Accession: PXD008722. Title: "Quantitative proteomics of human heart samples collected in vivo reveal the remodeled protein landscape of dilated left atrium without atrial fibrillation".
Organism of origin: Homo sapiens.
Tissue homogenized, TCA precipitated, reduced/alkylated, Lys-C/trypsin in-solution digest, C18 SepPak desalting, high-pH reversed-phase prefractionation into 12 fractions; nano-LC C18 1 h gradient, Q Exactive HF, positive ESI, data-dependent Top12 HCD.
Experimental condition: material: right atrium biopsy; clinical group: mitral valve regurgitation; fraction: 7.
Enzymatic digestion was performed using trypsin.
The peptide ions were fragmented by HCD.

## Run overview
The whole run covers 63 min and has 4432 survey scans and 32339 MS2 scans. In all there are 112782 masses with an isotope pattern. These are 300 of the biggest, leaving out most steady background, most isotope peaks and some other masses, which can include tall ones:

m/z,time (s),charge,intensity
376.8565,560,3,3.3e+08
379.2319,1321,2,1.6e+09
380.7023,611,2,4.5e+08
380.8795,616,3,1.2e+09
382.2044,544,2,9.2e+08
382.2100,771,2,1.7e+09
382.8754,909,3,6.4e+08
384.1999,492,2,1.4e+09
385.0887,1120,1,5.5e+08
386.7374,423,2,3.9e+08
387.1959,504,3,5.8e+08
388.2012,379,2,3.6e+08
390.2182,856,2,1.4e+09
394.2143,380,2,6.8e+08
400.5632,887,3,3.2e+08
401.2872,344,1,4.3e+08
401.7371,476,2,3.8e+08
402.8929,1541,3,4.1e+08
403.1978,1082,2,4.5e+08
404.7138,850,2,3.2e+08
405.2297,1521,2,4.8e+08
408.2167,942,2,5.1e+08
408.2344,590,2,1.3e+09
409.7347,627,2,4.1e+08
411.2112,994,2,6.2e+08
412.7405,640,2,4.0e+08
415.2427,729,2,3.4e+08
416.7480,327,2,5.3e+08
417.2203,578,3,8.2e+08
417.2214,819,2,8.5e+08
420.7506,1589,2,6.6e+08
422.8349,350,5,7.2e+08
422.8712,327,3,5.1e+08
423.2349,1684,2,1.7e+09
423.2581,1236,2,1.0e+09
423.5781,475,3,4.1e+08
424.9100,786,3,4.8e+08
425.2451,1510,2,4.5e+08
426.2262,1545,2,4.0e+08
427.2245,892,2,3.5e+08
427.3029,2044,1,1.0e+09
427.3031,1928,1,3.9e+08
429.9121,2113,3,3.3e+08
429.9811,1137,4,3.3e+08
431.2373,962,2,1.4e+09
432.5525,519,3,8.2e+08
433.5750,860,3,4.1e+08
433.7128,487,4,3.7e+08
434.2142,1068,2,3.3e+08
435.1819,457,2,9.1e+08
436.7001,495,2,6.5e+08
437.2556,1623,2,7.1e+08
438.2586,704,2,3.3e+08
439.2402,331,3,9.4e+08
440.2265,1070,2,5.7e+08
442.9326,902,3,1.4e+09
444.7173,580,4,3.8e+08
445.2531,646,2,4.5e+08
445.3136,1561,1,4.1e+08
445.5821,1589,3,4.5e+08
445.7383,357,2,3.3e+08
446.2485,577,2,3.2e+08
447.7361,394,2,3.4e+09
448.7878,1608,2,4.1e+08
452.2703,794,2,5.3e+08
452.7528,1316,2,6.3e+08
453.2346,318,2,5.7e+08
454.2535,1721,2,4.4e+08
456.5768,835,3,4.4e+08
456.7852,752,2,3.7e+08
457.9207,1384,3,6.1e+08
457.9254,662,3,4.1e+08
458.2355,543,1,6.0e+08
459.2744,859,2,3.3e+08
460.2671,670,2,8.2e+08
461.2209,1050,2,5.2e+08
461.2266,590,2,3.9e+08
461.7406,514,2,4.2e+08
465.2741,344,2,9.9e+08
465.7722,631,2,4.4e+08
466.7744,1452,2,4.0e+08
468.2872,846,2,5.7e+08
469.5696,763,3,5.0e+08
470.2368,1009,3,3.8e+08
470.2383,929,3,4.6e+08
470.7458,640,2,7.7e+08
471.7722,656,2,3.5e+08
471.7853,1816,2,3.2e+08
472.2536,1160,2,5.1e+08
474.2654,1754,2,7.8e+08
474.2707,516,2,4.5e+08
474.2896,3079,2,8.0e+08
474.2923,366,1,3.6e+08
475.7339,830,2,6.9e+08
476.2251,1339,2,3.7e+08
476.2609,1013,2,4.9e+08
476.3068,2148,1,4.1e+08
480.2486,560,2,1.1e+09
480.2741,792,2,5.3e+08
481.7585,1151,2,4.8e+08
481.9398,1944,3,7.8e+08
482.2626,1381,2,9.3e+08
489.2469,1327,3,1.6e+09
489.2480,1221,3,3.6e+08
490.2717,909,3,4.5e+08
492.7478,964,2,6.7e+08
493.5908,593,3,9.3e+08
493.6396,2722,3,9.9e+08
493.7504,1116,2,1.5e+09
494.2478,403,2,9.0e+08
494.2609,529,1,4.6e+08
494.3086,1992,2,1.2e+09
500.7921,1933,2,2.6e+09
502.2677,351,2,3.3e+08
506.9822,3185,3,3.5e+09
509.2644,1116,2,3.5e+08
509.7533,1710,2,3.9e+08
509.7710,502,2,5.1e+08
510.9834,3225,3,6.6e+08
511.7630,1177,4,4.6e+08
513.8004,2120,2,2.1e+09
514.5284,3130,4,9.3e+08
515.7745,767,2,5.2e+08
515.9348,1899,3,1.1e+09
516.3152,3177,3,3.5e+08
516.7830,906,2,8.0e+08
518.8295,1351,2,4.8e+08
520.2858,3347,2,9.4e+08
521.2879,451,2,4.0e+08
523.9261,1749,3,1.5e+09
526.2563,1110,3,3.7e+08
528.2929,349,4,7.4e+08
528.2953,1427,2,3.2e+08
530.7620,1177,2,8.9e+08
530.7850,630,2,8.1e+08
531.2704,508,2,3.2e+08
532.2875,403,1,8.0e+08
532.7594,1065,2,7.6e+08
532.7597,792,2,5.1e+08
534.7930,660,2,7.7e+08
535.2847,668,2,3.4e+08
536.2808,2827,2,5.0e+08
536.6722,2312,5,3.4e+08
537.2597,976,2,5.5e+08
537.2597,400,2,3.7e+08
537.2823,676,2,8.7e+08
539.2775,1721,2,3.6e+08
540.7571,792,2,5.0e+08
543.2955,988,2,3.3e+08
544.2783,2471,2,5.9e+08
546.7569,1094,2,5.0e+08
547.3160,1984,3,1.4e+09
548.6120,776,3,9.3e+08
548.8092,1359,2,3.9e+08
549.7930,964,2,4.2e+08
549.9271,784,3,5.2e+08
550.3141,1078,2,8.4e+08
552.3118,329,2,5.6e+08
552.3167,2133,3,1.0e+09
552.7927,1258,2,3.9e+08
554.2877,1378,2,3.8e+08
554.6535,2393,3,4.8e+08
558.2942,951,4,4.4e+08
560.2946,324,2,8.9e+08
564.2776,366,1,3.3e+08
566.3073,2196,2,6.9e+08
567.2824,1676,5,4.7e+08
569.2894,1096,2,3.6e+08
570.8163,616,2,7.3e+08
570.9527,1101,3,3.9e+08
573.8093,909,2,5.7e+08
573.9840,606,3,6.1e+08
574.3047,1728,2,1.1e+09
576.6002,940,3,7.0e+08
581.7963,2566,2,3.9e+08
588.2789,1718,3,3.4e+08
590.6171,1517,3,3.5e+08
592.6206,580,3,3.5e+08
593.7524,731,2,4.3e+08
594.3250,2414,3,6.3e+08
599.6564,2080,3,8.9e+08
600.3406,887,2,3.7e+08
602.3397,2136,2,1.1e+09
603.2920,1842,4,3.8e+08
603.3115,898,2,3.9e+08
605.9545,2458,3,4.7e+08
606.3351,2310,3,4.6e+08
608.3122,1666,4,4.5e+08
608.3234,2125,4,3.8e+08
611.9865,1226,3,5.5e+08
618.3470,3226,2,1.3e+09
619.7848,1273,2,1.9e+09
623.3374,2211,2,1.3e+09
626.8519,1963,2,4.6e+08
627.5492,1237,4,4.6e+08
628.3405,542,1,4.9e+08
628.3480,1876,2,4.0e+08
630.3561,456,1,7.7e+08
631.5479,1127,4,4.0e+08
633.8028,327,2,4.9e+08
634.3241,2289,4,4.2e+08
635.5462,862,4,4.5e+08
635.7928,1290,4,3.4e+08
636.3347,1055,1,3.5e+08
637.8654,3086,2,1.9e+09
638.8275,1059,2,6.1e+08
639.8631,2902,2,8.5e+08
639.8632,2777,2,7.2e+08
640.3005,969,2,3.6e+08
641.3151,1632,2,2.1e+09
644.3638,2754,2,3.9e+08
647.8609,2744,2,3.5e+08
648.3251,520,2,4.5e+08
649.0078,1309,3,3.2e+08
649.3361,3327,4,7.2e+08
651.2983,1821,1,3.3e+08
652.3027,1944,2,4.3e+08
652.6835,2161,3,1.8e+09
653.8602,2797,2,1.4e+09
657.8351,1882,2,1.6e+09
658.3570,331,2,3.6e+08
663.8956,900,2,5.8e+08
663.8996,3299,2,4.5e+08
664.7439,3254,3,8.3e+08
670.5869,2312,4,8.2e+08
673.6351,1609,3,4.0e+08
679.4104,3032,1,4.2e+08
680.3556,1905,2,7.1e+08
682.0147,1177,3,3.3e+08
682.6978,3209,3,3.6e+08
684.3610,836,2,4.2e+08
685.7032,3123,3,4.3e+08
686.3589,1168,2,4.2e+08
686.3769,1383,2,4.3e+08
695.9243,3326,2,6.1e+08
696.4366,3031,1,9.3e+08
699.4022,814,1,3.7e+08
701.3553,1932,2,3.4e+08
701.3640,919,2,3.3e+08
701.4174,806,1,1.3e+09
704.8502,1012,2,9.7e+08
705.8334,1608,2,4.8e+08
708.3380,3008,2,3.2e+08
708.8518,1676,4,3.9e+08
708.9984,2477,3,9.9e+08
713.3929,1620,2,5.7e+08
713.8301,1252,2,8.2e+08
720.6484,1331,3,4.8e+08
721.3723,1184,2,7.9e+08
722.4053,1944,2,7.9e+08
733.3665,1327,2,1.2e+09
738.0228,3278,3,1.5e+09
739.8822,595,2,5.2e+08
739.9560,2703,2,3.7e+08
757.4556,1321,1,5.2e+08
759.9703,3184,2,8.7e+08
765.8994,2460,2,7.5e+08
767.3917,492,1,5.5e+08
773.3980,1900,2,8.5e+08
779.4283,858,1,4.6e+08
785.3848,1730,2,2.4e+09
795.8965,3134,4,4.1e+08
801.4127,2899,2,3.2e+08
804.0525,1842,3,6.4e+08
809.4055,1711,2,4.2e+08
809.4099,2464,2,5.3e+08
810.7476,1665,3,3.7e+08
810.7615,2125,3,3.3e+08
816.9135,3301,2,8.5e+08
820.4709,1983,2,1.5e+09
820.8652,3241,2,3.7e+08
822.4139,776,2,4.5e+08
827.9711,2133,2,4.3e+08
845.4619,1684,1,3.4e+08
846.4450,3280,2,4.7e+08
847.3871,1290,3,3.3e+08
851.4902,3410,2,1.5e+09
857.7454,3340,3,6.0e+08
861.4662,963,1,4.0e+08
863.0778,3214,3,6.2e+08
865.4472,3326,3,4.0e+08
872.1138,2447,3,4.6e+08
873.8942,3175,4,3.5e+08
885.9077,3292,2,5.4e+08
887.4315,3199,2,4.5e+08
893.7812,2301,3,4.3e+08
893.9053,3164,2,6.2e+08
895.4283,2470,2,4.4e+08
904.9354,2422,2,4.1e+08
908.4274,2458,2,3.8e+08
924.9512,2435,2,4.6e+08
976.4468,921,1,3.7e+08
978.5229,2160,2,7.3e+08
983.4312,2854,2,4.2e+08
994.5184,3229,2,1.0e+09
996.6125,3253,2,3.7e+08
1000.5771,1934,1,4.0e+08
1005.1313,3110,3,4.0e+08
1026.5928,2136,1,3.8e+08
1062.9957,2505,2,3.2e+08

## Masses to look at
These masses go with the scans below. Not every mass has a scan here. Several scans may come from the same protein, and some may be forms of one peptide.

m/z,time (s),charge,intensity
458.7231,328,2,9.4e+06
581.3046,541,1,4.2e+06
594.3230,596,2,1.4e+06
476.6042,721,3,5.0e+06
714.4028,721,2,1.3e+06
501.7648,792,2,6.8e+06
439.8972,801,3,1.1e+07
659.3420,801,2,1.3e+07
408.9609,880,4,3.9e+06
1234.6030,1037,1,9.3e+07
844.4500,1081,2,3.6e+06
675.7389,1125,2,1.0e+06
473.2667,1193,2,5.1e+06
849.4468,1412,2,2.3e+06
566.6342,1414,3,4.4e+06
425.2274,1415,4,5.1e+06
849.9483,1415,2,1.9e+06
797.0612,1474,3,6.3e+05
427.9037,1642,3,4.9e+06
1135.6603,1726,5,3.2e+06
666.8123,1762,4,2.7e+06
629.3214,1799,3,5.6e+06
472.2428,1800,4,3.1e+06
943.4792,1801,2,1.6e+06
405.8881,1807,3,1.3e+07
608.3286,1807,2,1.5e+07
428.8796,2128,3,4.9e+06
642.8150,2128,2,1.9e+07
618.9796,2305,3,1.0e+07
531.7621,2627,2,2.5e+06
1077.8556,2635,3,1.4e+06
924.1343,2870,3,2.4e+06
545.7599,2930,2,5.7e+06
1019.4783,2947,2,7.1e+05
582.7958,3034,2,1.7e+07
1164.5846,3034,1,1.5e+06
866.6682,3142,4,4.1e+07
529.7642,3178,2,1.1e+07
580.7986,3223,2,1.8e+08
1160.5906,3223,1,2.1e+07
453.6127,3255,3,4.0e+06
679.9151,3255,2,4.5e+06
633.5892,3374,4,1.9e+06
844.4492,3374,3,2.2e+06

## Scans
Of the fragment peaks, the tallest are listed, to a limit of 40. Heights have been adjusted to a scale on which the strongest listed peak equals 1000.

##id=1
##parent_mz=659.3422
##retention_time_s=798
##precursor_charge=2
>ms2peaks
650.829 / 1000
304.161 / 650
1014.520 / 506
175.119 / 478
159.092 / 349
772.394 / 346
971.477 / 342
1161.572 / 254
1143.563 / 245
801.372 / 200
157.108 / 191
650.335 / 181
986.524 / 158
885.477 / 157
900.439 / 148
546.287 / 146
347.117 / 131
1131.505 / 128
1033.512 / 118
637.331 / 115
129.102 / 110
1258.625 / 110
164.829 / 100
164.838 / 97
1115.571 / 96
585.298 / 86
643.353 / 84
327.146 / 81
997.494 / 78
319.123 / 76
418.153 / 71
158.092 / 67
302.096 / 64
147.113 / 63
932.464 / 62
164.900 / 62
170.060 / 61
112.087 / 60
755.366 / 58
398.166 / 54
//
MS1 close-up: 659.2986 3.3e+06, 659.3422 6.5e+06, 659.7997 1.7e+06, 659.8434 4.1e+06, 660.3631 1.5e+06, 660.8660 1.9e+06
Top candidate: RQTSAVELEER
Reliability: confident
Other possibilities: none
Protein: Myomesin-3 (MYOM3, Q5VTT5)
Ions assigned:
112.087,imm R-NH3
157.108,y1-H2O
158.092,y1-NH3
175.119,y1
304.161,y2
546.287,y4
643.353,b6
650.335,precursor-H2O^2
650.829,precursor-NH3^2
755.366,b7-NH3
772.394,b7
885.477,b8
932.464,y8
986.524,a9
997.494,b9-NH3
1014.520,b9
1033.512,y9
1115.571,a10
1143.563,b10
1161.572,y10

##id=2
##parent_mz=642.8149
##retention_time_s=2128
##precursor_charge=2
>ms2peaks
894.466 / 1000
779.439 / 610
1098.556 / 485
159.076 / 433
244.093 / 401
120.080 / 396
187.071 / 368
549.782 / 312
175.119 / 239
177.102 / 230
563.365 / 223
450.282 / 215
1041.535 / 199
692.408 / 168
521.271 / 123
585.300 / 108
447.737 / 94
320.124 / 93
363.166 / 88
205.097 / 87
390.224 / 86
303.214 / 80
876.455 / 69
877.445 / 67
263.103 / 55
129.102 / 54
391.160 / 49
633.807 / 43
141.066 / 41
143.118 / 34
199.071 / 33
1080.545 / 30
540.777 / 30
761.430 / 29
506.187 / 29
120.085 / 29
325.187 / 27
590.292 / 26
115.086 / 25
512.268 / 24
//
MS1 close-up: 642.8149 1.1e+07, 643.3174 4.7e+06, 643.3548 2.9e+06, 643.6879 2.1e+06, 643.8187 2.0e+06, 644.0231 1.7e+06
Top candidate: DAGFDSEIFKR
Reliability: confident
Other possibilities: none
Protein: Myomesin-3 (MYOM3, Q5VTT5)
Ions assigned:
120.080,imm F
159.076,a2
175.119,y1
177.102,internal GF-CO
187.071,b2
205.097,internal GF
244.093,b3
263.103,internal FD
303.214,y2
320.124,internal GFD
363.166,a4
390.224,y6^2
391.160,b4
447.737,y7^2
450.282,y3
506.187,b5
512.268,y8-H2O^2
521.271,y8^2
540.777,y9-H2O^2
549.782,y9^2
563.365,y4
585.300,y10^2
633.807,precursor-H2O^2
692.408,y5
761.430,y6-H2O
779.439,y6
876.455,y7-H2O
877.445,y7-NH3
894.466,y7
1041.535,y8
1080.545,y9-H2O
1098.556,y9

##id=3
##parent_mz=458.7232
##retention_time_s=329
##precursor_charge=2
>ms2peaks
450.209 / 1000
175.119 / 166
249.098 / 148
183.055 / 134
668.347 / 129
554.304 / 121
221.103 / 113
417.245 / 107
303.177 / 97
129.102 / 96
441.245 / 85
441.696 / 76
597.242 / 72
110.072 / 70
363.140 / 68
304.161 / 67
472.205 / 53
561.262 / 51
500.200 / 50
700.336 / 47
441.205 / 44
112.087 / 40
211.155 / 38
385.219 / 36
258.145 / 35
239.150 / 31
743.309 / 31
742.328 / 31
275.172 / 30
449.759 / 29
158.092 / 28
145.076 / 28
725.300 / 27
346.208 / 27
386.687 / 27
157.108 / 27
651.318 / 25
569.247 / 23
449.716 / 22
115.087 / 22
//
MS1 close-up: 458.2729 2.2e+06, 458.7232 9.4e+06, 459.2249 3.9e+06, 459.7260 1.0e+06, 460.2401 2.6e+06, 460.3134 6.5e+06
Top candidate: [-17.0265]-QHNHLER
Reliability: confident
Other possibilities: none
Protein: Oxysterol-binding protein 1 (OSBP, P22059)
Ions assigned:
110.072,imm H
112.087,imm R-NH3
157.108,y1-H2O
158.092,y1-NH3
175.119,y1
221.103,a2
249.098,b2
304.161,y2
363.140,b3
417.245,y3
449.716,precursor-H2O^2
450.209,precursor-NH3^2
472.205,a4
500.200,b4
554.304,y4
651.318,y5-NH3
668.347,y5
725.300,b6-NH3
742.328,b6

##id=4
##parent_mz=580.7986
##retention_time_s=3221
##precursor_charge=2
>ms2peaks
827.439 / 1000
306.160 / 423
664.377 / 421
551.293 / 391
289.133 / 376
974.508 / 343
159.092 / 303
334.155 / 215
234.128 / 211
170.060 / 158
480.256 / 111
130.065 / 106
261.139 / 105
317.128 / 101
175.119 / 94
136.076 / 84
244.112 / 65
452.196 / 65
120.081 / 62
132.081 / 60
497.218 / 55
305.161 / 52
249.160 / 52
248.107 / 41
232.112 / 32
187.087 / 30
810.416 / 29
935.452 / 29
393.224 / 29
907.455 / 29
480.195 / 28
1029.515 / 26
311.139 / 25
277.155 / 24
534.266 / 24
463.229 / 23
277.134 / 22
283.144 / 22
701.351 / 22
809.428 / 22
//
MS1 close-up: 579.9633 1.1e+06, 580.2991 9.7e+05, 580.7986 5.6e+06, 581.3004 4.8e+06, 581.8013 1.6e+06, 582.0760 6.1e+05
Top candidate: WFYIASAFR
Reliability: confident
Other possibilities: none
Protein: Alpha-1-acid glycoprotein 1 (ORM1, P02763) (or a close relative)
Ions assigned:
120.081,imm F
136.076,imm Y
159.092,imm W
175.119,y1
249.160,internal YI-CO
277.155,internal YI
283.144,internal FY-CO
305.161,y2-NH3
306.160,a2
311.139,internal FY
334.155,b2
393.224,y3
463.229,y4-NH3
480.256,y4
497.218,b3
534.266,y5-NH3
551.293,y5
664.377,y6
809.428,y7-H2O
810.416,y7-NH3
827.439,y7
974.508,y8

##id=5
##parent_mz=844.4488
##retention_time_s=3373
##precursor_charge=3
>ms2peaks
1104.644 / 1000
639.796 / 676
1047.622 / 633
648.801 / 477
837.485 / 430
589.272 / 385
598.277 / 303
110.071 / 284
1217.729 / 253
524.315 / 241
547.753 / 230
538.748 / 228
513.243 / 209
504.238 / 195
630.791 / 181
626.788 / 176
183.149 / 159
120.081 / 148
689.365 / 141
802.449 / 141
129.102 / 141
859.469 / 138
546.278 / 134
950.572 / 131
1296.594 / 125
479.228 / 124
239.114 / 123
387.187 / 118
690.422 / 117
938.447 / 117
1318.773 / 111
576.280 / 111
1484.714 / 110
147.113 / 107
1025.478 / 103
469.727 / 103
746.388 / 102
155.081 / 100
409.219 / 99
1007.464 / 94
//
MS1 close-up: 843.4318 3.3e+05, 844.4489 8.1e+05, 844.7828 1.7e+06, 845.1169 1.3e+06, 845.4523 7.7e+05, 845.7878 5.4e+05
Top candidate: HTGIHGSTFSSTTLGPIFW[+31.9898]LLVK
Reliability: probable
Other possibilities: none
Protein: Retinol dehydrogenase 13 (RDH13, Q8NBN7)
Ions assigned:
110.071,imm H
120.081,imm F
129.102,y1-H2O
147.113,y1
155.081,internal GP
239.114,b2
387.187,b8-H2O^2
409.219,b4
469.727,b9^2
479.228,internal IFW[+31.9898]
504.238,b10-H2O^2
513.243,b10^2
524.315,y8^2
546.278,b5
547.753,b11-H2O^2
576.280,internal PIFW[+31.9898]
598.277,b12-H2O^2
648.801,b13-H2O^2
689.365,internal PIFW[+31.9898]L
690.422,y5
802.449,internal PIFW[+31.9898]LL
837.485,y6
938.447,b9
950.572,y7
1007.464,b10-H2O
1025.478,b10
1047.622,y8
1104.644,y9
1217.729,y10
1296.594,b13-H2O
1318.773,y11
1484.714,b15

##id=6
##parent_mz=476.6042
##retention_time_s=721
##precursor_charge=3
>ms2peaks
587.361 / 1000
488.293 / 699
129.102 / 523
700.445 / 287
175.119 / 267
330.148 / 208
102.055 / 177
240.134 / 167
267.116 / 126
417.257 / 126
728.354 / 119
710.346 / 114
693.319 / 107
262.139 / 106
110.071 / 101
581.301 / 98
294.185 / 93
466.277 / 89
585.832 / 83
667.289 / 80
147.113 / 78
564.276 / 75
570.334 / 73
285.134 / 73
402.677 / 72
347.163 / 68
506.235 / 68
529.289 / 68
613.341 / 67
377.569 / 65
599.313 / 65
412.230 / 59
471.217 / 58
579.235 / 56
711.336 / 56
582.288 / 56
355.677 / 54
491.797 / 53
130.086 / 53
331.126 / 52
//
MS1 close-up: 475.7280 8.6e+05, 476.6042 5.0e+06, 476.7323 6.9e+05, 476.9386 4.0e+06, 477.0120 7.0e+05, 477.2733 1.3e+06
Top candidate: EKLNNEIVANKR
Reliability: confident
Other possibilities: none
Protein: Leiomodin-3 (LMOD3, Q0VAK6)
Ions assigned:
102.055,a1
175.119,y1
240.134,b2-H2O
294.185,y5^2
355.677,b6-H2O^2
417.257,y3
471.217,internal LNNE
488.293,y4
529.289,y9^2
570.334,y5-NH3
581.301,b5-H2O
582.288,b5-NH3
585.832,y10^2
587.361,y5
599.313,b5
700.445,y6
710.346,b6-H2O
711.336,b6-NH3
728.354,b6

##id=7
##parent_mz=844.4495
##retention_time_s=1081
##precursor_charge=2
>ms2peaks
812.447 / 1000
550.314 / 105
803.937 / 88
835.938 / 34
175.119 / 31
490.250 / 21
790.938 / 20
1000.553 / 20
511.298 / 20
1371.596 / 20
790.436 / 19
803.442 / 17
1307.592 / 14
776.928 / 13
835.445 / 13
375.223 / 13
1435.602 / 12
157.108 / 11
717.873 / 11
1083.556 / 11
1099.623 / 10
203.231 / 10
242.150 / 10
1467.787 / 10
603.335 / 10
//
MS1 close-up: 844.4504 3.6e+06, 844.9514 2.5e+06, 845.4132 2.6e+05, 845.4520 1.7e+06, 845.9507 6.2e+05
Top candidate: RTALVANTSNM[+15.9949]PVAAR
Reliability: possible
Other possibilities: none
Protein: V-type proton ATPase catalytic subunit A (ATP6V1A, P38606), if the peptide is right
Ions assigned:
157.108,y1-H2O
175.119,y1
812.447,precursor-CH4SO^2
835.445,precursor-H2O^2
835.938,precursor-NH3^2
1083.556,y11-CH4SO
1467.787,y15-CH4SO

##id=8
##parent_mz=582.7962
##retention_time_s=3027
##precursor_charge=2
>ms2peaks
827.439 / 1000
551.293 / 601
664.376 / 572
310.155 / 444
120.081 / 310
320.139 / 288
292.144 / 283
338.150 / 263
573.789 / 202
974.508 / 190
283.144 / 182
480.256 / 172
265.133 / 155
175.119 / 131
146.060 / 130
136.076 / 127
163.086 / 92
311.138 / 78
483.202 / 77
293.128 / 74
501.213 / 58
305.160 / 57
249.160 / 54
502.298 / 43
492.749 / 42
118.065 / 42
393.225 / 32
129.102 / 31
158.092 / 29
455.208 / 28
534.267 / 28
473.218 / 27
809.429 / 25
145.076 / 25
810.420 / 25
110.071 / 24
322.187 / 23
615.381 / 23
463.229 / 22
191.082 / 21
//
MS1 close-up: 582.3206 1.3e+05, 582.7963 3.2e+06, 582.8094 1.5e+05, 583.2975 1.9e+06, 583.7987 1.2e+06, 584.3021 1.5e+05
Compared with scan 4, the neutral mass is about 4.00 Da heavier. The peaks in common include that scan's y1, y3, y4, y5, y6, y7 and y8. Shifted by that mass: scan 4's b2 to 338.150, b3 to 501.213.
Top candidate: W[+3.9949]FYIASAFR
Reliability: probable
Other possibilities: none
Protein: Alpha-1-acid glycoprotein 1 (ORM1, P02763) (or a close relative)
Ions assigned:
120.081,imm F
136.076,imm Y
158.092,y1-NH3
163.086,a1
175.119,y1
283.144,internal FY-CO
305.160,y2-NH3
310.155,a2
311.138,internal FY
320.139,b2-H2O
322.187,y2
338.150,b2
393.225,y3
463.229,y4-NH3
473.218,a3
480.256,y4
483.202,b3-H2O
501.213,b3
534.267,y5-NH3
551.293,y5
573.789,precursor-H2O^2
664.376,y6
809.429,y7-H2O
810.420,y7-NH3
827.439,y7
974.508,y8

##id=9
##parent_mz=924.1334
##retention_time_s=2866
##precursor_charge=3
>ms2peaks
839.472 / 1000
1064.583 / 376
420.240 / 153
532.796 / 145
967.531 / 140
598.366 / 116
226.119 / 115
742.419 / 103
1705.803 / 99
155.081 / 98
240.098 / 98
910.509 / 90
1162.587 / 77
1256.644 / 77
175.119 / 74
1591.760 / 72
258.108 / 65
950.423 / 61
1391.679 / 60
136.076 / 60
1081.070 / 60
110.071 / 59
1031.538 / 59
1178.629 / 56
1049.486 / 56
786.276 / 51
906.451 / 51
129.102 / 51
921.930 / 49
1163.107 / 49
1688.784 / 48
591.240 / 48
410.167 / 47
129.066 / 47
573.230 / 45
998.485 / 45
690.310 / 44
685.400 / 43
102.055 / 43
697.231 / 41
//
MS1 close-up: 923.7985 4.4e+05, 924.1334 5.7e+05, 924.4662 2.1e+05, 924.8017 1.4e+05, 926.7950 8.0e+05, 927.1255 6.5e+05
Top candidate: EQSTYVLVRDAEAENPGAPGSPLNVR isolated at M+1
Reliability: confident
Other possibilities: none
Protein: Myomesin-3 (MYOM3, Q5VTT5)
Ions assigned:
102.055,a1
129.066,internal GA
136.076,imm Y
155.081,internal PG
175.119,y1
226.119,internal PGA
240.098,b2-H2O
258.108,b2
420.240,y8^2
532.796,y11^2
591.240,b5-H2O
598.366,y5
685.400,y6
690.310,b6-H2O
742.419,y7
839.472,y8
910.509,y9
921.930,b17-NH3^2
967.531,y10
1031.538,y20^2
1064.583,y11
1081.070,y21^2
1178.629,y12
1256.644,y24^2
1391.679,b12
1591.760,b14
1688.784,b15-NH3
1705.803,b15

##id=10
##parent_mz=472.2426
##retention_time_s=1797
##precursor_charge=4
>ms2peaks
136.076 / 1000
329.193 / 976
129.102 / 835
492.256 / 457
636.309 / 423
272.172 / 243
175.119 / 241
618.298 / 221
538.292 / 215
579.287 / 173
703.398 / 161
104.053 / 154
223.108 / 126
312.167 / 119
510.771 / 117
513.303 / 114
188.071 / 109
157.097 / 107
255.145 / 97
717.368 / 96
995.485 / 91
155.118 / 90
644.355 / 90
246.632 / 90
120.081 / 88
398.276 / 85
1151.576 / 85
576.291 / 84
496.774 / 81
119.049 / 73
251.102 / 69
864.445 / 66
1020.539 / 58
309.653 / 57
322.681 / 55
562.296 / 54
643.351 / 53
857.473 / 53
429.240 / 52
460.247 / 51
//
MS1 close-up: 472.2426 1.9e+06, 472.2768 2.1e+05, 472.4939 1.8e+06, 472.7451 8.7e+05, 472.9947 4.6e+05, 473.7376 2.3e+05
Top candidate: GVKIDKTDYMVGSYGPR
Reliability: confident
Other possibilities: none
Protein: Rho GDP-dissociation inhibitor 1 (ARHGDIA, P52565)
Ions assigned:
104.053,imm M
129.102,a2
136.076,imm Y
157.097,b2
175.119,y1
223.108,internal SY-CO
246.632,y4^2
251.102,internal SY
255.145,y2-NH3
272.172,y2
309.653,y6-H2O^2
312.167,y3-NH3
329.193,y3
398.276,b4
429.240,b8^2
492.256,y4
510.771,b9^2
513.303,b5
576.291,b10^2
579.287,y5
618.298,y6-H2O
636.309,y6
717.368,y7-H2O
857.473,b8
1020.539,b9
1151.576,b10

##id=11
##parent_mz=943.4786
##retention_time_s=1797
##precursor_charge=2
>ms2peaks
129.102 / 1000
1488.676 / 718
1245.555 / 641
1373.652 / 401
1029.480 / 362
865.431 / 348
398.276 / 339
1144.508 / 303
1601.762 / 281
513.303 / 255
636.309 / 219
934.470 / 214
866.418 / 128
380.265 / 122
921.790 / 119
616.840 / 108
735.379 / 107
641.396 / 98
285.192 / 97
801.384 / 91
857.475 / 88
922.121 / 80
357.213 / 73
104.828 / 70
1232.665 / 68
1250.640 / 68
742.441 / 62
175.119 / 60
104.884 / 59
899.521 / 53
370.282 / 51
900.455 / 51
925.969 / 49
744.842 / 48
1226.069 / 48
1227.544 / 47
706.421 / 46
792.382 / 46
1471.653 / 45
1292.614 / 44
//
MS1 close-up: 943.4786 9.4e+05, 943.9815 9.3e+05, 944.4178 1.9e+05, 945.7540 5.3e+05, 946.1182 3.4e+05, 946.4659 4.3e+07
Same neutral mass as scan 10, in a different charge state and at about the same time. The peaks in common include scan 10's b4, b5, b8, y1 and y6.
Top candidate: GVKIDKTDYMVGSYGPR
Reliability: confident
Other possibilities: none
Protein: Rho GDP-dissociation inhibitor 1 (ARHGDIA, P52565)
Ions assigned:
129.102,a2
175.119,y1
285.192,b3
357.213,internal KID
370.282,a4
380.265,b4-H2O
398.276,b4
513.303,b5
636.309,y6
641.396,b6
735.379,y7
742.441,b7
744.842,y13^2
792.382,y14-H2O^2
801.384,y14^2
857.475,b8
865.431,y15^2
866.418,y8
934.470,precursor-H2O^2
1029.480,y9
1144.508,y10
1227.544,y11-H2O
1245.555,y11
1250.640,b11
1373.652,y12
1471.653,y13-NH3
1488.676,y13
1601.762,y14

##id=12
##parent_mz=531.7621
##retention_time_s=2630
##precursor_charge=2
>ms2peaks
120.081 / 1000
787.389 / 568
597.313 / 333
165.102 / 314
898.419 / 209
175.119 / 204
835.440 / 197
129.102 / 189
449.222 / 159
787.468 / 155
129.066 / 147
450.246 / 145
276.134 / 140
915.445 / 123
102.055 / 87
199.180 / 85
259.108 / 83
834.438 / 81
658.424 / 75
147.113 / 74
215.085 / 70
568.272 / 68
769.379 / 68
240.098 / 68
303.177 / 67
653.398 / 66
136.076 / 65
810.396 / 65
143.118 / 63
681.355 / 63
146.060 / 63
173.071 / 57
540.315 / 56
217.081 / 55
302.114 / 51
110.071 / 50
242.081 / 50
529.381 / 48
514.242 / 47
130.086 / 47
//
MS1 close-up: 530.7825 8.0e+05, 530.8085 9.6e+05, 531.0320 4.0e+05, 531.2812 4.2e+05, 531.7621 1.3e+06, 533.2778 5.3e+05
Top candidate: FQW[+3.9949]FFQR
Reliability: probable
Other possibilities: none
Protein: Myomesin-3 (MYOM3, Q5VTT5)
Ions assigned:
120.081,imm F
175.119,y1
259.108,b2-NH3
276.134,b2
303.177,y2
450.246,y3
597.313,y4
787.389,y5
898.419,y6-NH3
915.445,y6

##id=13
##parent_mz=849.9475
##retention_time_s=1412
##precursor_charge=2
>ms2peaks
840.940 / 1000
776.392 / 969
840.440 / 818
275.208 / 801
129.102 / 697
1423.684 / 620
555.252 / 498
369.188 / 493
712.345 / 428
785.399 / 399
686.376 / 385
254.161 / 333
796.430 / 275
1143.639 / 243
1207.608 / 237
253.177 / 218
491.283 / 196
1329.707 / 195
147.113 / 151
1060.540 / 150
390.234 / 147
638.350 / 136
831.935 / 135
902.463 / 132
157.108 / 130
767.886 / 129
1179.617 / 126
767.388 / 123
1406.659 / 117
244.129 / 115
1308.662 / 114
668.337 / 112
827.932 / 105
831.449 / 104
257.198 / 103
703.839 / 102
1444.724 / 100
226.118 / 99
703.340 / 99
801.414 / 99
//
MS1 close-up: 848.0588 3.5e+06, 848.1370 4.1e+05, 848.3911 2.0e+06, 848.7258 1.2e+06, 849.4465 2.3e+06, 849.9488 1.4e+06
Top candidate: RPDADLKTYFTDKK isolated at M+1
Reliability: confident
Other possibilities: none
Protein: Calnexin (CANX, P27824)
Ions assigned:
129.102,y1-H2O
147.113,y1
244.129,internal DK
254.161,b2
257.198,y2-H2O
275.208,y2
369.188,b3
390.234,y3
491.283,y4
555.252,b5
638.350,y5
668.337,b6
703.340,b12-H2O^2
703.839,b12-NH3^2
712.345,b12^2
767.388,b13-H2O^2
767.886,b13-NH3^2
776.392,b13^2
796.430,b7
801.414,y6
840.440,precursor-H2O^2
840.940,precursor-NH3^2
902.463,y7
1060.540,b9
1143.639,y9
1179.617,a10
1207.608,b10
1308.662,b11
1329.707,y11
1406.659,b12-NH3
1423.684,b12
1444.724,y12

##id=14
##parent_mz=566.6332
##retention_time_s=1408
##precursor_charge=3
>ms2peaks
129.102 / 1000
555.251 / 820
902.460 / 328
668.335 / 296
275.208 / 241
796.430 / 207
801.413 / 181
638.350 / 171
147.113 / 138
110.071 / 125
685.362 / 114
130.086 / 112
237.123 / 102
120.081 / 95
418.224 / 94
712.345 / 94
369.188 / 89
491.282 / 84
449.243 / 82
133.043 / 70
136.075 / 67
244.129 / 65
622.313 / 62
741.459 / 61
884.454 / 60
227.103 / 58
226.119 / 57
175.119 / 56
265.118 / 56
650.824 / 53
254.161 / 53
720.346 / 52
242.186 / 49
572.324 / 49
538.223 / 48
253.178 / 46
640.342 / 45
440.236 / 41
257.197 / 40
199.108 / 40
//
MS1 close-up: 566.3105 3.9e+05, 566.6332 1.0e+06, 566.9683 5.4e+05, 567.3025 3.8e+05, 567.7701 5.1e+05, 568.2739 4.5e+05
Top candidate: RPDADLKTYFTDKK
Reliability: confident
Other possibilities: none
Protein: Calnexin (CANX, P27824)
Ions assigned:
120.081,imm F
129.102,y1-H2O
130.086,y1-NH3
136.075,imm Y
147.113,y1
237.123,internal TY-CO
242.186,internal LK
244.129,internal DK
254.161,b2
257.197,y2-H2O
265.118,internal TY
275.208,y2
369.188,b3
440.236,b8-H2O^2
449.243,b8^2
491.282,y4
538.223,b5-NH3
555.251,b5
572.324,y9^2
638.350,y5
640.342,a6
668.335,b6
712.345,b12^2
796.430,b7
801.413,y6
884.454,y7-H2O
902.460,y7

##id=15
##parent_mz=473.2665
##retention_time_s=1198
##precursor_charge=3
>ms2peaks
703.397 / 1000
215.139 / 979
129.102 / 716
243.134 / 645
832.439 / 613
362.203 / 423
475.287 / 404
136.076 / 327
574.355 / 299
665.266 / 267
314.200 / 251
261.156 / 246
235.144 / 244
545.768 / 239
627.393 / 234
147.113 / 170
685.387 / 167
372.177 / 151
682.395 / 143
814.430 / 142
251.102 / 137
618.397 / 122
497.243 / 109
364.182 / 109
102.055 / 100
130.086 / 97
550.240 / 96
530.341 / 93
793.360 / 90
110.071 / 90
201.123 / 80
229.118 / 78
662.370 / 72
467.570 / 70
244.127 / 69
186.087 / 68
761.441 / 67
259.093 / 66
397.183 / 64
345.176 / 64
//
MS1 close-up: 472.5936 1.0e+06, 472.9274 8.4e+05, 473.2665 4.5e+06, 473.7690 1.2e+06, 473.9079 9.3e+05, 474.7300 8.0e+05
Top candidate: ELQKVDEALKDK isolated at M+2
Reliability: likely
Other possibilities: none
Ions assigned:
102.055,a1
129.102,y1-H2O
130.086,y1-NH3
147.113,y1
215.139,a2
243.134,b2
244.127,y2-H2O
574.355,y5
685.387,y6-H2O
703.397,y6

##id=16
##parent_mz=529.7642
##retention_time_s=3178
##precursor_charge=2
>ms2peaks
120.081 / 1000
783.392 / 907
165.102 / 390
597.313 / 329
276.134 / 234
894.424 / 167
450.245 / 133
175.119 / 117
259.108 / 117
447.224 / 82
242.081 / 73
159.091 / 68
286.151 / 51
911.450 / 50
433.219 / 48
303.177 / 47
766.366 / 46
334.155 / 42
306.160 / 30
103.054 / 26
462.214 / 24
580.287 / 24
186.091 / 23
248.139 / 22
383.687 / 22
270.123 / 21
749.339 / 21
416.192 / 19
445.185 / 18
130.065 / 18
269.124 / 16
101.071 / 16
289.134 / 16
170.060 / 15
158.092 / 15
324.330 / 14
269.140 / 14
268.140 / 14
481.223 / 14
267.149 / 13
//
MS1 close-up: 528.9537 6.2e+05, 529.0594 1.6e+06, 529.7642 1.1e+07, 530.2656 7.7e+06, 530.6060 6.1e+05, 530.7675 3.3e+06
Relative to scan 12, this peptide measures about 4.00 Da lighter. Recurring here: scan 12's b2, y1, y2, y3 and y4. Moved by the same mass: scan 12's y5 to 783.392, y6 to 911.450.
Top candidate: FQWFFQR
Reliability: confident
Other possibilities: none
Protein: Myomesin-3 (MYOM3, Q5VTT5)
Ions assigned:
101.071,imm Q
120.081,imm F
158.092,y1-NH3
159.091,imm W
175.119,y1
248.139,a2
259.108,b2-NH3
276.134,b2
286.151,y2-NH3
303.177,y2
306.160,internal WF-CO
334.155,internal WF
383.687,y5-NH3^2
433.219,y3-NH3
445.185,b3-NH3
450.245,y3
462.214,b3
481.223,internal WFF
580.287,y4-NH3
597.313,y4
766.366,y5-NH3
783.392,y5
894.424,y6-NH3
911.450,y6

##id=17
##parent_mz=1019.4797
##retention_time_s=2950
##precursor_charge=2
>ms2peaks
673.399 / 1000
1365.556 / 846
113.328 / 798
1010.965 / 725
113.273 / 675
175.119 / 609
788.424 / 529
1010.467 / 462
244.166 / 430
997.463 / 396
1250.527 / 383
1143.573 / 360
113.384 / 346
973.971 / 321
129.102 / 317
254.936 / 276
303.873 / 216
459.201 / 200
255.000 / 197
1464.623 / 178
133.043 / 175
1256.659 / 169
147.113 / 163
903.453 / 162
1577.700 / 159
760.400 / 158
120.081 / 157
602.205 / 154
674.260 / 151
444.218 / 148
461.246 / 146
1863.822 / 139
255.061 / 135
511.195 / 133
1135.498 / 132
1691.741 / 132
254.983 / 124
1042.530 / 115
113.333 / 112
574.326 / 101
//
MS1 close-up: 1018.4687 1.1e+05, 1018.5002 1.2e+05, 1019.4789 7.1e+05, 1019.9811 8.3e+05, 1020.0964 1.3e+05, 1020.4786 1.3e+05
Top candidate: [-17.0265]-QLC[+57.0215]GC[+57.0215]YLTRDDVLNTAR
Reliability: confident
Other possibilities: none
Protein: Isoform 8 of Trimethyllysine dioxygenase, mitochondrial (TMLHE, Q9NVH6-8) (or a close relative)
Ions assigned:
133.043,imm C(cam)
175.119,y1
444.218,y4-NH3
461.246,y4
574.326,y5
602.205,b5
673.399,y6
788.424,y7
903.453,y8
1010.467,precursor-H2O^2
1010.965,precursor-NH3^2
1042.530,y9-NH3
1135.498,b9
1143.573,y10-NH3
1250.527,b10
1256.659,y11-NH3
1365.556,b11
1464.623,b12
1577.700,b13
1691.741,b14
1863.822,b16

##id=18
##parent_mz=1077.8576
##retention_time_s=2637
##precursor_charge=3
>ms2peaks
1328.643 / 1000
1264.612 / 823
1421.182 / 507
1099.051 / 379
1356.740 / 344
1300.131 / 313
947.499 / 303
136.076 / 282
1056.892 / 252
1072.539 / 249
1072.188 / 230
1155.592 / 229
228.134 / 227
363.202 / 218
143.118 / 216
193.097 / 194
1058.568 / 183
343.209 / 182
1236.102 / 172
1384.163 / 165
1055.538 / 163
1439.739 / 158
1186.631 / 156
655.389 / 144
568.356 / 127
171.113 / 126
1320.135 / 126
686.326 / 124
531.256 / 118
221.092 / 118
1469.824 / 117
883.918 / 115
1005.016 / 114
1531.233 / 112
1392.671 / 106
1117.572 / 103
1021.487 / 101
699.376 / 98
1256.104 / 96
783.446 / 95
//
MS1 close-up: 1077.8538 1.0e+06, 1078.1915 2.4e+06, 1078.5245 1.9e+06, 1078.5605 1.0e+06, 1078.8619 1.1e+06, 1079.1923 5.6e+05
Top candidate: none found

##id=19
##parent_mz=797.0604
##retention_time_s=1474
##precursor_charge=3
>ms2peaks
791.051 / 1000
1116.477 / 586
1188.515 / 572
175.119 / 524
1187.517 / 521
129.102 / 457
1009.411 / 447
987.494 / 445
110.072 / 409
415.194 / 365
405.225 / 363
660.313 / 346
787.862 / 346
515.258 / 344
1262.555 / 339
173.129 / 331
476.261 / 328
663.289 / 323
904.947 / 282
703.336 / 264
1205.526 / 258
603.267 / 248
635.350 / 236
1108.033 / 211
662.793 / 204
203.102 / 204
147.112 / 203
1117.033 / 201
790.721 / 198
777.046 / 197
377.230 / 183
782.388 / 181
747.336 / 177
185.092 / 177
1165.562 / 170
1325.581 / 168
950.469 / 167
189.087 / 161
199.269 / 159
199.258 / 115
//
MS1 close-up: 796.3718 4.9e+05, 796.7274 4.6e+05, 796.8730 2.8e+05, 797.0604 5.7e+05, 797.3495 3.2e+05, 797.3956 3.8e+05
Top candidate: REEPGNITQRQEQIENQYR isolated at M+1
Reliability: possible
Other possibilities: none
Protein: Spectrin alpha chain, erythrocytic 1 (SPTA1, P02549), if the peptide is right
Ions assigned:
175.119,y1
415.194,b3
790.721,precursor-H2O^3
791.051,precursor-NH3^3
904.947,b15^2
950.469,y7
987.494,y16^2
1108.033,y18-NH3^2

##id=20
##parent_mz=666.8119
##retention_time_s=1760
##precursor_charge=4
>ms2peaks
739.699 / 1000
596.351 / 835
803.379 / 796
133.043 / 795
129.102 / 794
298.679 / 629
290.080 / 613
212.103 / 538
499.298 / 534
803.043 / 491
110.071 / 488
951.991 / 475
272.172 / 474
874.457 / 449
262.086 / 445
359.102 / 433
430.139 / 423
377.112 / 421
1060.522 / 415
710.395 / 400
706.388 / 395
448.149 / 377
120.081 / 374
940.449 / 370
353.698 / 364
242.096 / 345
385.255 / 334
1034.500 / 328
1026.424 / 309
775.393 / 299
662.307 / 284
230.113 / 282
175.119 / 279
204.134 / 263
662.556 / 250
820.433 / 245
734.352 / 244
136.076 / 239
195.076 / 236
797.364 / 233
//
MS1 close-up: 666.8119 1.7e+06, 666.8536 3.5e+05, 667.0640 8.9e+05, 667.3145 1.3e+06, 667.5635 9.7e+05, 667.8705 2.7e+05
Top candidate: C[+57.0215]ESAPGC[+57.0215]GVW[+31.9898]QRPVIDNPNYKGK
Reliability: unlikely
Other possibilities: none
Protein: Calnexin (CANX, P27824), if the peptide is right
Ions assigned:
129.102,y1-H2O
133.043,a1
136.076,imm Y
204.134,y2
212.103,internal NP
262.086,a2
290.080,b2
353.698,y6^2
359.102,b3-H2O
377.112,b3
430.139,b4-H2O
448.149,b4
662.307,precursor-H2O^4
662.556,precursor-NH3^4
706.388,y6
739.699,y19^3
820.433,y7
951.991,y16^2
1060.522,y18^2

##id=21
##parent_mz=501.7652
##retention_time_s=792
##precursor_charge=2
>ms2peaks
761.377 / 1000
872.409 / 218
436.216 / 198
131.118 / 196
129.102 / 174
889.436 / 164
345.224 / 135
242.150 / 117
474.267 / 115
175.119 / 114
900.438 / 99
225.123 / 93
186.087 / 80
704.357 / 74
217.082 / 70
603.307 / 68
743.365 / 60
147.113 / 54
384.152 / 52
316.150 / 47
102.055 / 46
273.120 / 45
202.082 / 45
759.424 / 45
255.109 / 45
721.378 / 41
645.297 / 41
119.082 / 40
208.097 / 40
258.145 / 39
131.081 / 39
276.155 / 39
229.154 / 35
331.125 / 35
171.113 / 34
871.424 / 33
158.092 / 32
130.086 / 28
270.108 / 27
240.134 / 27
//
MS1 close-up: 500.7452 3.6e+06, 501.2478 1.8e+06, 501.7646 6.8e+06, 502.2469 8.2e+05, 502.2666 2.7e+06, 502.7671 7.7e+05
Top candidate: IQGTEEGIR
Reliability: confident
Other possibilities: none
Protein: Myomesin-3 (MYOM3, Q5VTT5)
Ions assigned:
102.055,imm E
158.092,y1-NH3
171.113,internal GI
175.119,y1
186.087,internal QG
225.123,b2-NH3
242.150,b2
345.224,y3
436.216,y8-H2O^2
474.267,y4
603.307,y5
704.357,y6
743.365,y7-H2O
761.377,y7
871.424,y8-H2O
872.409,y8-NH3
889.436,y8

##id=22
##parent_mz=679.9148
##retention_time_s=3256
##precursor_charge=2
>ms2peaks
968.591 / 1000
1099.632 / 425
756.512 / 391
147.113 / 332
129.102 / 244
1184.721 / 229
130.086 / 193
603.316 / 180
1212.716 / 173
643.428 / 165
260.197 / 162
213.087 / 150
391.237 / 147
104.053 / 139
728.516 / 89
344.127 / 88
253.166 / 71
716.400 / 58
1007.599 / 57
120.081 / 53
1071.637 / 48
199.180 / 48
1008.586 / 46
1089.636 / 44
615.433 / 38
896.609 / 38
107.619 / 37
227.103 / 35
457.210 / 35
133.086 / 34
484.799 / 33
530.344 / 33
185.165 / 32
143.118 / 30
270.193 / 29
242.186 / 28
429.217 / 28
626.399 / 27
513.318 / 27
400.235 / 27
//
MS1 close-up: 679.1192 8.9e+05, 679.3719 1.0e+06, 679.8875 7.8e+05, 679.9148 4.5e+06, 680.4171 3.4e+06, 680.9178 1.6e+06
Top candidate: IRFLILPDMLK
Reliability: confident
Other possibilities: none
Protein: Small nuclear ribonucleoprotein Sm D3 (SNRPD3, P62318)
Ions assigned:
104.053,imm M
120.081,imm F
129.102,y1-H2O
130.086,y1-NH3
147.113,y1
213.087,internal PD
242.186,y2-H2O
253.166,b2-NH3
260.197,y2
270.193,b2
344.127,internal PDM
391.237,y3
400.235,b3-NH3
457.210,internal LPDM
484.799,b8^2
513.318,b4-NH3
530.344,b4
603.316,y5
615.433,a5
626.399,b5-NH3
643.428,b5
716.400,y6
728.516,a6
756.512,b6
968.591,b8
1071.637,a9
1089.636,y9
1099.632,b9
1184.721,a10
1212.716,b10

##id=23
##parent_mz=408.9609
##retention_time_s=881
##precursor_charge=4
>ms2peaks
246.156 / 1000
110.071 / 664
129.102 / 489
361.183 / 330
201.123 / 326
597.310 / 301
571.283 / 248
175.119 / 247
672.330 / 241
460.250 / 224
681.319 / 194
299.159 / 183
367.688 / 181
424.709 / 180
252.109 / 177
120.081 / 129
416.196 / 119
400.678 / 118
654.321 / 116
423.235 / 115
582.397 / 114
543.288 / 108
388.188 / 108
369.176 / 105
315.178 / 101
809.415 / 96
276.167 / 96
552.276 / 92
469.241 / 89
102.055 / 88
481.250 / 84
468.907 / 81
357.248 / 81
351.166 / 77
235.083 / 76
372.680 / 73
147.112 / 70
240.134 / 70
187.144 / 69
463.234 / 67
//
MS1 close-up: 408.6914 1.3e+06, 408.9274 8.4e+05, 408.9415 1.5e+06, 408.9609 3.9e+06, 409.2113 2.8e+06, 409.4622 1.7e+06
Top candidate: DIRGETLNHHVN[+0.9840]AR
Reliability: confident
Other possibilities: none
Protein: Retinol dehydrogenase 13 (RDH13, Q8NBN7)
Ions assigned:
102.055,imm E
110.071,imm H
175.119,y1
201.123,a2
246.156,y2
252.109,internal NH
299.159,y5^2
361.183,y3
367.688,y6^2
416.196,y7-NH3^2
424.709,y7^2
460.250,y4
468.907,y12^3
469.241,y12^3+i
481.250,y8^2
543.288,a5
571.283,b5
597.310,y5
654.321,b6-H2O
672.330,b6

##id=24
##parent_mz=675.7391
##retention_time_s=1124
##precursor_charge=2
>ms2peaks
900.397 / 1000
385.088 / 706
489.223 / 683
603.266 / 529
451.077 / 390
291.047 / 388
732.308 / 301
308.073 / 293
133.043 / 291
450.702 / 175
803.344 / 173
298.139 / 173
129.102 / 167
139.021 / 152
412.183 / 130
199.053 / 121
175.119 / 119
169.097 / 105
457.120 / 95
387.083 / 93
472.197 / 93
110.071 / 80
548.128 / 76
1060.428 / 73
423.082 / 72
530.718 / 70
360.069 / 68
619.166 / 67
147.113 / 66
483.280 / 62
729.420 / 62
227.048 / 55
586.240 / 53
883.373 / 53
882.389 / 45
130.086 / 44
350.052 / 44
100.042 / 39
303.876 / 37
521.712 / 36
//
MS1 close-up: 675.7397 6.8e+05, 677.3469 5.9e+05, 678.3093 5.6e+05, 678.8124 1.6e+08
Top candidate: C[+39.9949]M[+15.9949]C[+57.0215]PAENPGC[+57.0215]R
Reliability: probable
Other possibilities: none
Protein: Fibulin-5 (FBLN5, Q9UBX5)
Ions assigned:
133.043,imm C(cam)
169.097,internal PA
175.119,y1
227.048,b2-CH4SO
291.047,b2
298.139,internal PAE
308.073,internal M[+15.9949]C[+57.0215]
412.183,internal PAEN
423.082,a3
450.702,y8^2
451.077,b3
472.197,y4-NH3
489.223,y4
521.712,y9-H2O^2
530.718,y9^2
548.128,b4
586.240,y5-NH3
603.266,y5
619.166,b5
732.308,y6
803.344,y7
882.389,y8-H2O
883.373,y8-NH3
900.397,y8
1060.428,y9

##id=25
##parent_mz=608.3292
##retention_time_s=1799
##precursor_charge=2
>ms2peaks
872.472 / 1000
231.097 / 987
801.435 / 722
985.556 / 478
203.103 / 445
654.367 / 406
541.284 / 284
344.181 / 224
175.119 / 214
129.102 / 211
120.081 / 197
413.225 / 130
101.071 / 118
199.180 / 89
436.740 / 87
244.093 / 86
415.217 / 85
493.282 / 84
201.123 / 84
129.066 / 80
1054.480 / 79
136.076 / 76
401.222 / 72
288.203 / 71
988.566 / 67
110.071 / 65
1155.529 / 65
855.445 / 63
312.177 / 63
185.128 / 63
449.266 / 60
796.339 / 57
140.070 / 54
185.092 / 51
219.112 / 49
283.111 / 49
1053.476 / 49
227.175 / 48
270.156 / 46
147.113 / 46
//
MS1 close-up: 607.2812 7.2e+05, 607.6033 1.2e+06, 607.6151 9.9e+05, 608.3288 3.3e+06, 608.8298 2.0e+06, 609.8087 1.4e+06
Top candidate: TEIAFLQTHR
Reliability: confident
Other possibilities: none
Protein: Myomesin-3 (MYOM3, Q5VTT5)
Ions assigned:
101.071,imm Q
110.071,imm H
120.081,imm F
175.119,y1
185.128,internal IA
203.103,a2
219.112,internal AF
231.097,b2
312.177,y2
344.181,b3
401.222,y6^2
413.225,y3
415.217,b4
436.740,y7^2
493.282,y8^2
541.284,y4
654.367,y5
801.435,y6
855.445,y7-NH3
872.472,y7
985.556,y8

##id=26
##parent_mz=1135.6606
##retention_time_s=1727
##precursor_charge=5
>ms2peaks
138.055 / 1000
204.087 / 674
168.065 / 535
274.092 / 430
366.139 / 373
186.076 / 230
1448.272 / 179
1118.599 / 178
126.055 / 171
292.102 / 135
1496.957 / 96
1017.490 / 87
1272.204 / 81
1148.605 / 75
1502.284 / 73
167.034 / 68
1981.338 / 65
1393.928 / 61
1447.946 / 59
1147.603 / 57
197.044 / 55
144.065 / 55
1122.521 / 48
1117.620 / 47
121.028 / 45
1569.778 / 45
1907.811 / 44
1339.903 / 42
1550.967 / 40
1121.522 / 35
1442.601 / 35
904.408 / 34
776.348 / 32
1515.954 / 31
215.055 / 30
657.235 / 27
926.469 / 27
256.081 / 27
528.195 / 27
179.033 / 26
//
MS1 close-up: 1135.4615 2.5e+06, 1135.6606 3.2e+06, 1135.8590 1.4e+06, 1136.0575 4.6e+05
Top candidate: no reliable match

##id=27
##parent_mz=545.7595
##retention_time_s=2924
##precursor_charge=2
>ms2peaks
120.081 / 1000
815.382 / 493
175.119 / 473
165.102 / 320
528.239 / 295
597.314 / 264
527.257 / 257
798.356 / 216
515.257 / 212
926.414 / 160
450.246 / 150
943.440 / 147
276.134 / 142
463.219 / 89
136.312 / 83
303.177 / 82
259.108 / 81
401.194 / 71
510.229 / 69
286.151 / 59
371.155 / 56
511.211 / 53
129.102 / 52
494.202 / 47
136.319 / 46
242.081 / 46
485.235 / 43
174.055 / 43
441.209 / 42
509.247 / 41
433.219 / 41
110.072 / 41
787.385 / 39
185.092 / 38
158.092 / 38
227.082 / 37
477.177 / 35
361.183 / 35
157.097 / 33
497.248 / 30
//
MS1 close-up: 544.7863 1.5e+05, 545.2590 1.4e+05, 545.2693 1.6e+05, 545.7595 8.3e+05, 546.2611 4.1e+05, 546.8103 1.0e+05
Compared with scan 16, the neutral mass is about 31.99 Da heavier. Recurring here: scan 16's b2, y1, y2, y3 and y4. Shifted by that mass: that scan's b3 to 494.202, y5 to 815.382, y6 to 943.440.
Top candidate: FQW[+31.9898]FFQR
Reliability: probable
Other possibilities: none
Protein: Myomesin-3 (MYOM3, Q5VTT5)
Ions assigned:
120.081,imm F
158.092,y1-NH3
175.119,y1
259.108,b2-NH3
276.134,b2
286.151,y2-NH3
303.177,y2
433.219,y3-NH3
450.246,y3
477.177,b3-NH3
494.202,b3
597.314,y4
798.356,y5-NH3
815.382,y5
926.414,y6-NH3
943.440,y6

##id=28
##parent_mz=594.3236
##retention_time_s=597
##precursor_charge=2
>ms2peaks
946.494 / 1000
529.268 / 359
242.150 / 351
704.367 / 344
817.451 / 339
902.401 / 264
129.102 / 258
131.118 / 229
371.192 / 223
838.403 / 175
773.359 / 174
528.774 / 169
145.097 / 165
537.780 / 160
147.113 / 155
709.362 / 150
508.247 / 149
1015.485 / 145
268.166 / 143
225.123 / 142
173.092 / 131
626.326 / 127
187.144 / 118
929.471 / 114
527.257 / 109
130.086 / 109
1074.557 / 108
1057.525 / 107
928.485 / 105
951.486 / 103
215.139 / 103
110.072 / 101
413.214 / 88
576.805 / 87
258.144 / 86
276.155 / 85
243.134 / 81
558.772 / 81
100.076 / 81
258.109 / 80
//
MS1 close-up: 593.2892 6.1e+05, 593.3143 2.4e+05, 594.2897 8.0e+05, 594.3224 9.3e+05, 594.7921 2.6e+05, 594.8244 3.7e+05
Top candidate: IQEITERGNK
Reliability: confident
Other possibilities: none
Protein: Spectrin alpha chain, erythrocytic 1 (SPTA1, P02549)
Ions assigned:
129.102,y1-H2O
130.086,y1-NH3
147.113,y1
187.144,internal IT-CO
215.139,internal IT
225.123,b2-NH3
242.150,b2
243.134,internal EI
258.109,internal QE
371.192,b3
528.774,y9-H2O^2
529.268,y9-NH3^2
537.780,y9^2
704.367,y6
817.451,y7
928.485,y8-H2O
929.471,y8-NH3
946.494,y8
1057.525,y9-NH3
1074.557,y9
Another precursor seems to contribute: ATLEM[+15.9949]VNHEK, 2+, precursor 594.29. Ions: b2 173.092, y2 276.155, y3 413.214, y4 527.257, y5 626.326, y6 773.359, y7 902.401, y8 1015.485

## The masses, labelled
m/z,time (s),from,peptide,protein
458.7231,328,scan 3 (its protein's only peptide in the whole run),[-17.0265]-QHNHLER,OSBP (rests on one peptide)
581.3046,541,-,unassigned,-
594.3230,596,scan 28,IQEITERGNK,SPTA1
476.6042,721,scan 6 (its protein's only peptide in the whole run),EKLNNEIVANKR,LMOD3 (rests on one peptide)
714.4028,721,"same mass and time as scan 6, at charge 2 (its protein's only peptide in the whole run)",EKLNNEIVANKR,LMOD3 (rests on one peptide)
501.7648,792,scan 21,IQGTEEGIR,MYOM3
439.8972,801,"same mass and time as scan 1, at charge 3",RQTSAVELEER,MYOM3
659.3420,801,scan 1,RQTSAVELEER,MYOM3
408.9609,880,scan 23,DIRGETLNHHVN[+0.9840]AR,RDH13
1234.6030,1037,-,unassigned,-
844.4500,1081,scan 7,RTALVANTSNM[+15.9949]PVAAR (uncertain),"ATP6V1A, if the peptide is right"
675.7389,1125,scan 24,C[+39.9949]M[+15.9949]C[+57.0215]PAENPGC[+57.0215]R,FBLN5
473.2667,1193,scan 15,ELQKVDEALKDK isolated at M+2 (uncertain),-
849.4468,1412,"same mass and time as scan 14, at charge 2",RPDADLKTYFTDKK,CANX
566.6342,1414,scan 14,RPDADLKTYFTDKK,CANX
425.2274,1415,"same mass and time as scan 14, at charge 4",RPDADLKTYFTDKK,CANX
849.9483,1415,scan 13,RPDADLKTYFTDKK isolated at M+1,CANX
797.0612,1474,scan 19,REEPGNITQRQEQIENQYR isolated at M+1 (uncertain),"SPTA1, if the peptide is right"
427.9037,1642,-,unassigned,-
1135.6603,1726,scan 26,unassigned,-
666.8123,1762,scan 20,C[+57.0215]ESAPGC[+57.0215]GVW[+31.9898]QRPVIDNPNYKGK (only a guess),"CANX, if the peptide is right"
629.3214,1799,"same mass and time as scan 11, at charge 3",GVKIDKTDYMVGSYGPR,ARHGDIA
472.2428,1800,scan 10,GVKIDKTDYMVGSYGPR,ARHGDIA
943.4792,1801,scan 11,GVKIDKTDYMVGSYGPR,ARHGDIA
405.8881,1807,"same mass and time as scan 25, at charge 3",TEIAFLQTHR,MYOM3
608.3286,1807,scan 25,TEIAFLQTHR,MYOM3
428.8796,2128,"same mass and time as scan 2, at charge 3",DAGFDSEIFKR,MYOM3
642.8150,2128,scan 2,DAGFDSEIFKR,MYOM3
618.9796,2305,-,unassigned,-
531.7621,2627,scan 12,FQW[+3.9949]FFQR,MYOM3
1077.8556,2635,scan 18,unassigned,-
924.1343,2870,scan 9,EQSTYVLVRDAEAENPGAPGSPLNVR isolated at M+1,MYOM3
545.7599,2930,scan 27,FQW[+31.9898]FFQR,MYOM3
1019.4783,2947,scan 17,[-17.0265]-QLC[+57.0215]GC[+57.0215]YLTRDDVLNTAR,TMLHE (or a close relative)
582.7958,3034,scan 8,W[+3.9949]FYIASAFR,ORM1 (or a close relative)
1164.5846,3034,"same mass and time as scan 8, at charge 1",W[+3.9949]FYIASAFR,ORM1 (or a close relative)
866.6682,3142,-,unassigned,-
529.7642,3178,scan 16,FQWFFQR,MYOM3
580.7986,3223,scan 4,WFYIASAFR,ORM1 (or a close relative)
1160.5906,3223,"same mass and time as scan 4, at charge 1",WFYIASAFR,ORM1 (or a close relative)
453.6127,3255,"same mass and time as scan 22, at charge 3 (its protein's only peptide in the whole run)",IRFLILPDMLK,SNRPD3 (rests on one peptide)
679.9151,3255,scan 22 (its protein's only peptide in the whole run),IRFLILPDMLK,SNRPD3 (rests on one peptide)
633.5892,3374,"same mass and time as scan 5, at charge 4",HTGIHGSTFSSTTLGPIFW[+31.9898]LLVK,RDH13
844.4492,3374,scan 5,HTGIHGSTFSSTTLGPIFW[+31.9898]LLVK,RDH13

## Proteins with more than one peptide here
- Scans 1, 2, 9, 12, 16, 21, 25 and 27: 6 peptides of Myomesin-3 (MYOM3, Q5VTT5). These scans cover residues 87-97, 111-120, 254-264, 355-380, 1151-1157 and 1229-1237 of its 1437 residues.
- Scans 5 and 23: 2 peptides of Retinol dehydrogenase 13 (RDH13, Q8NBN7). These scans cover residues 81-94 and 240-262 of its 331 residues.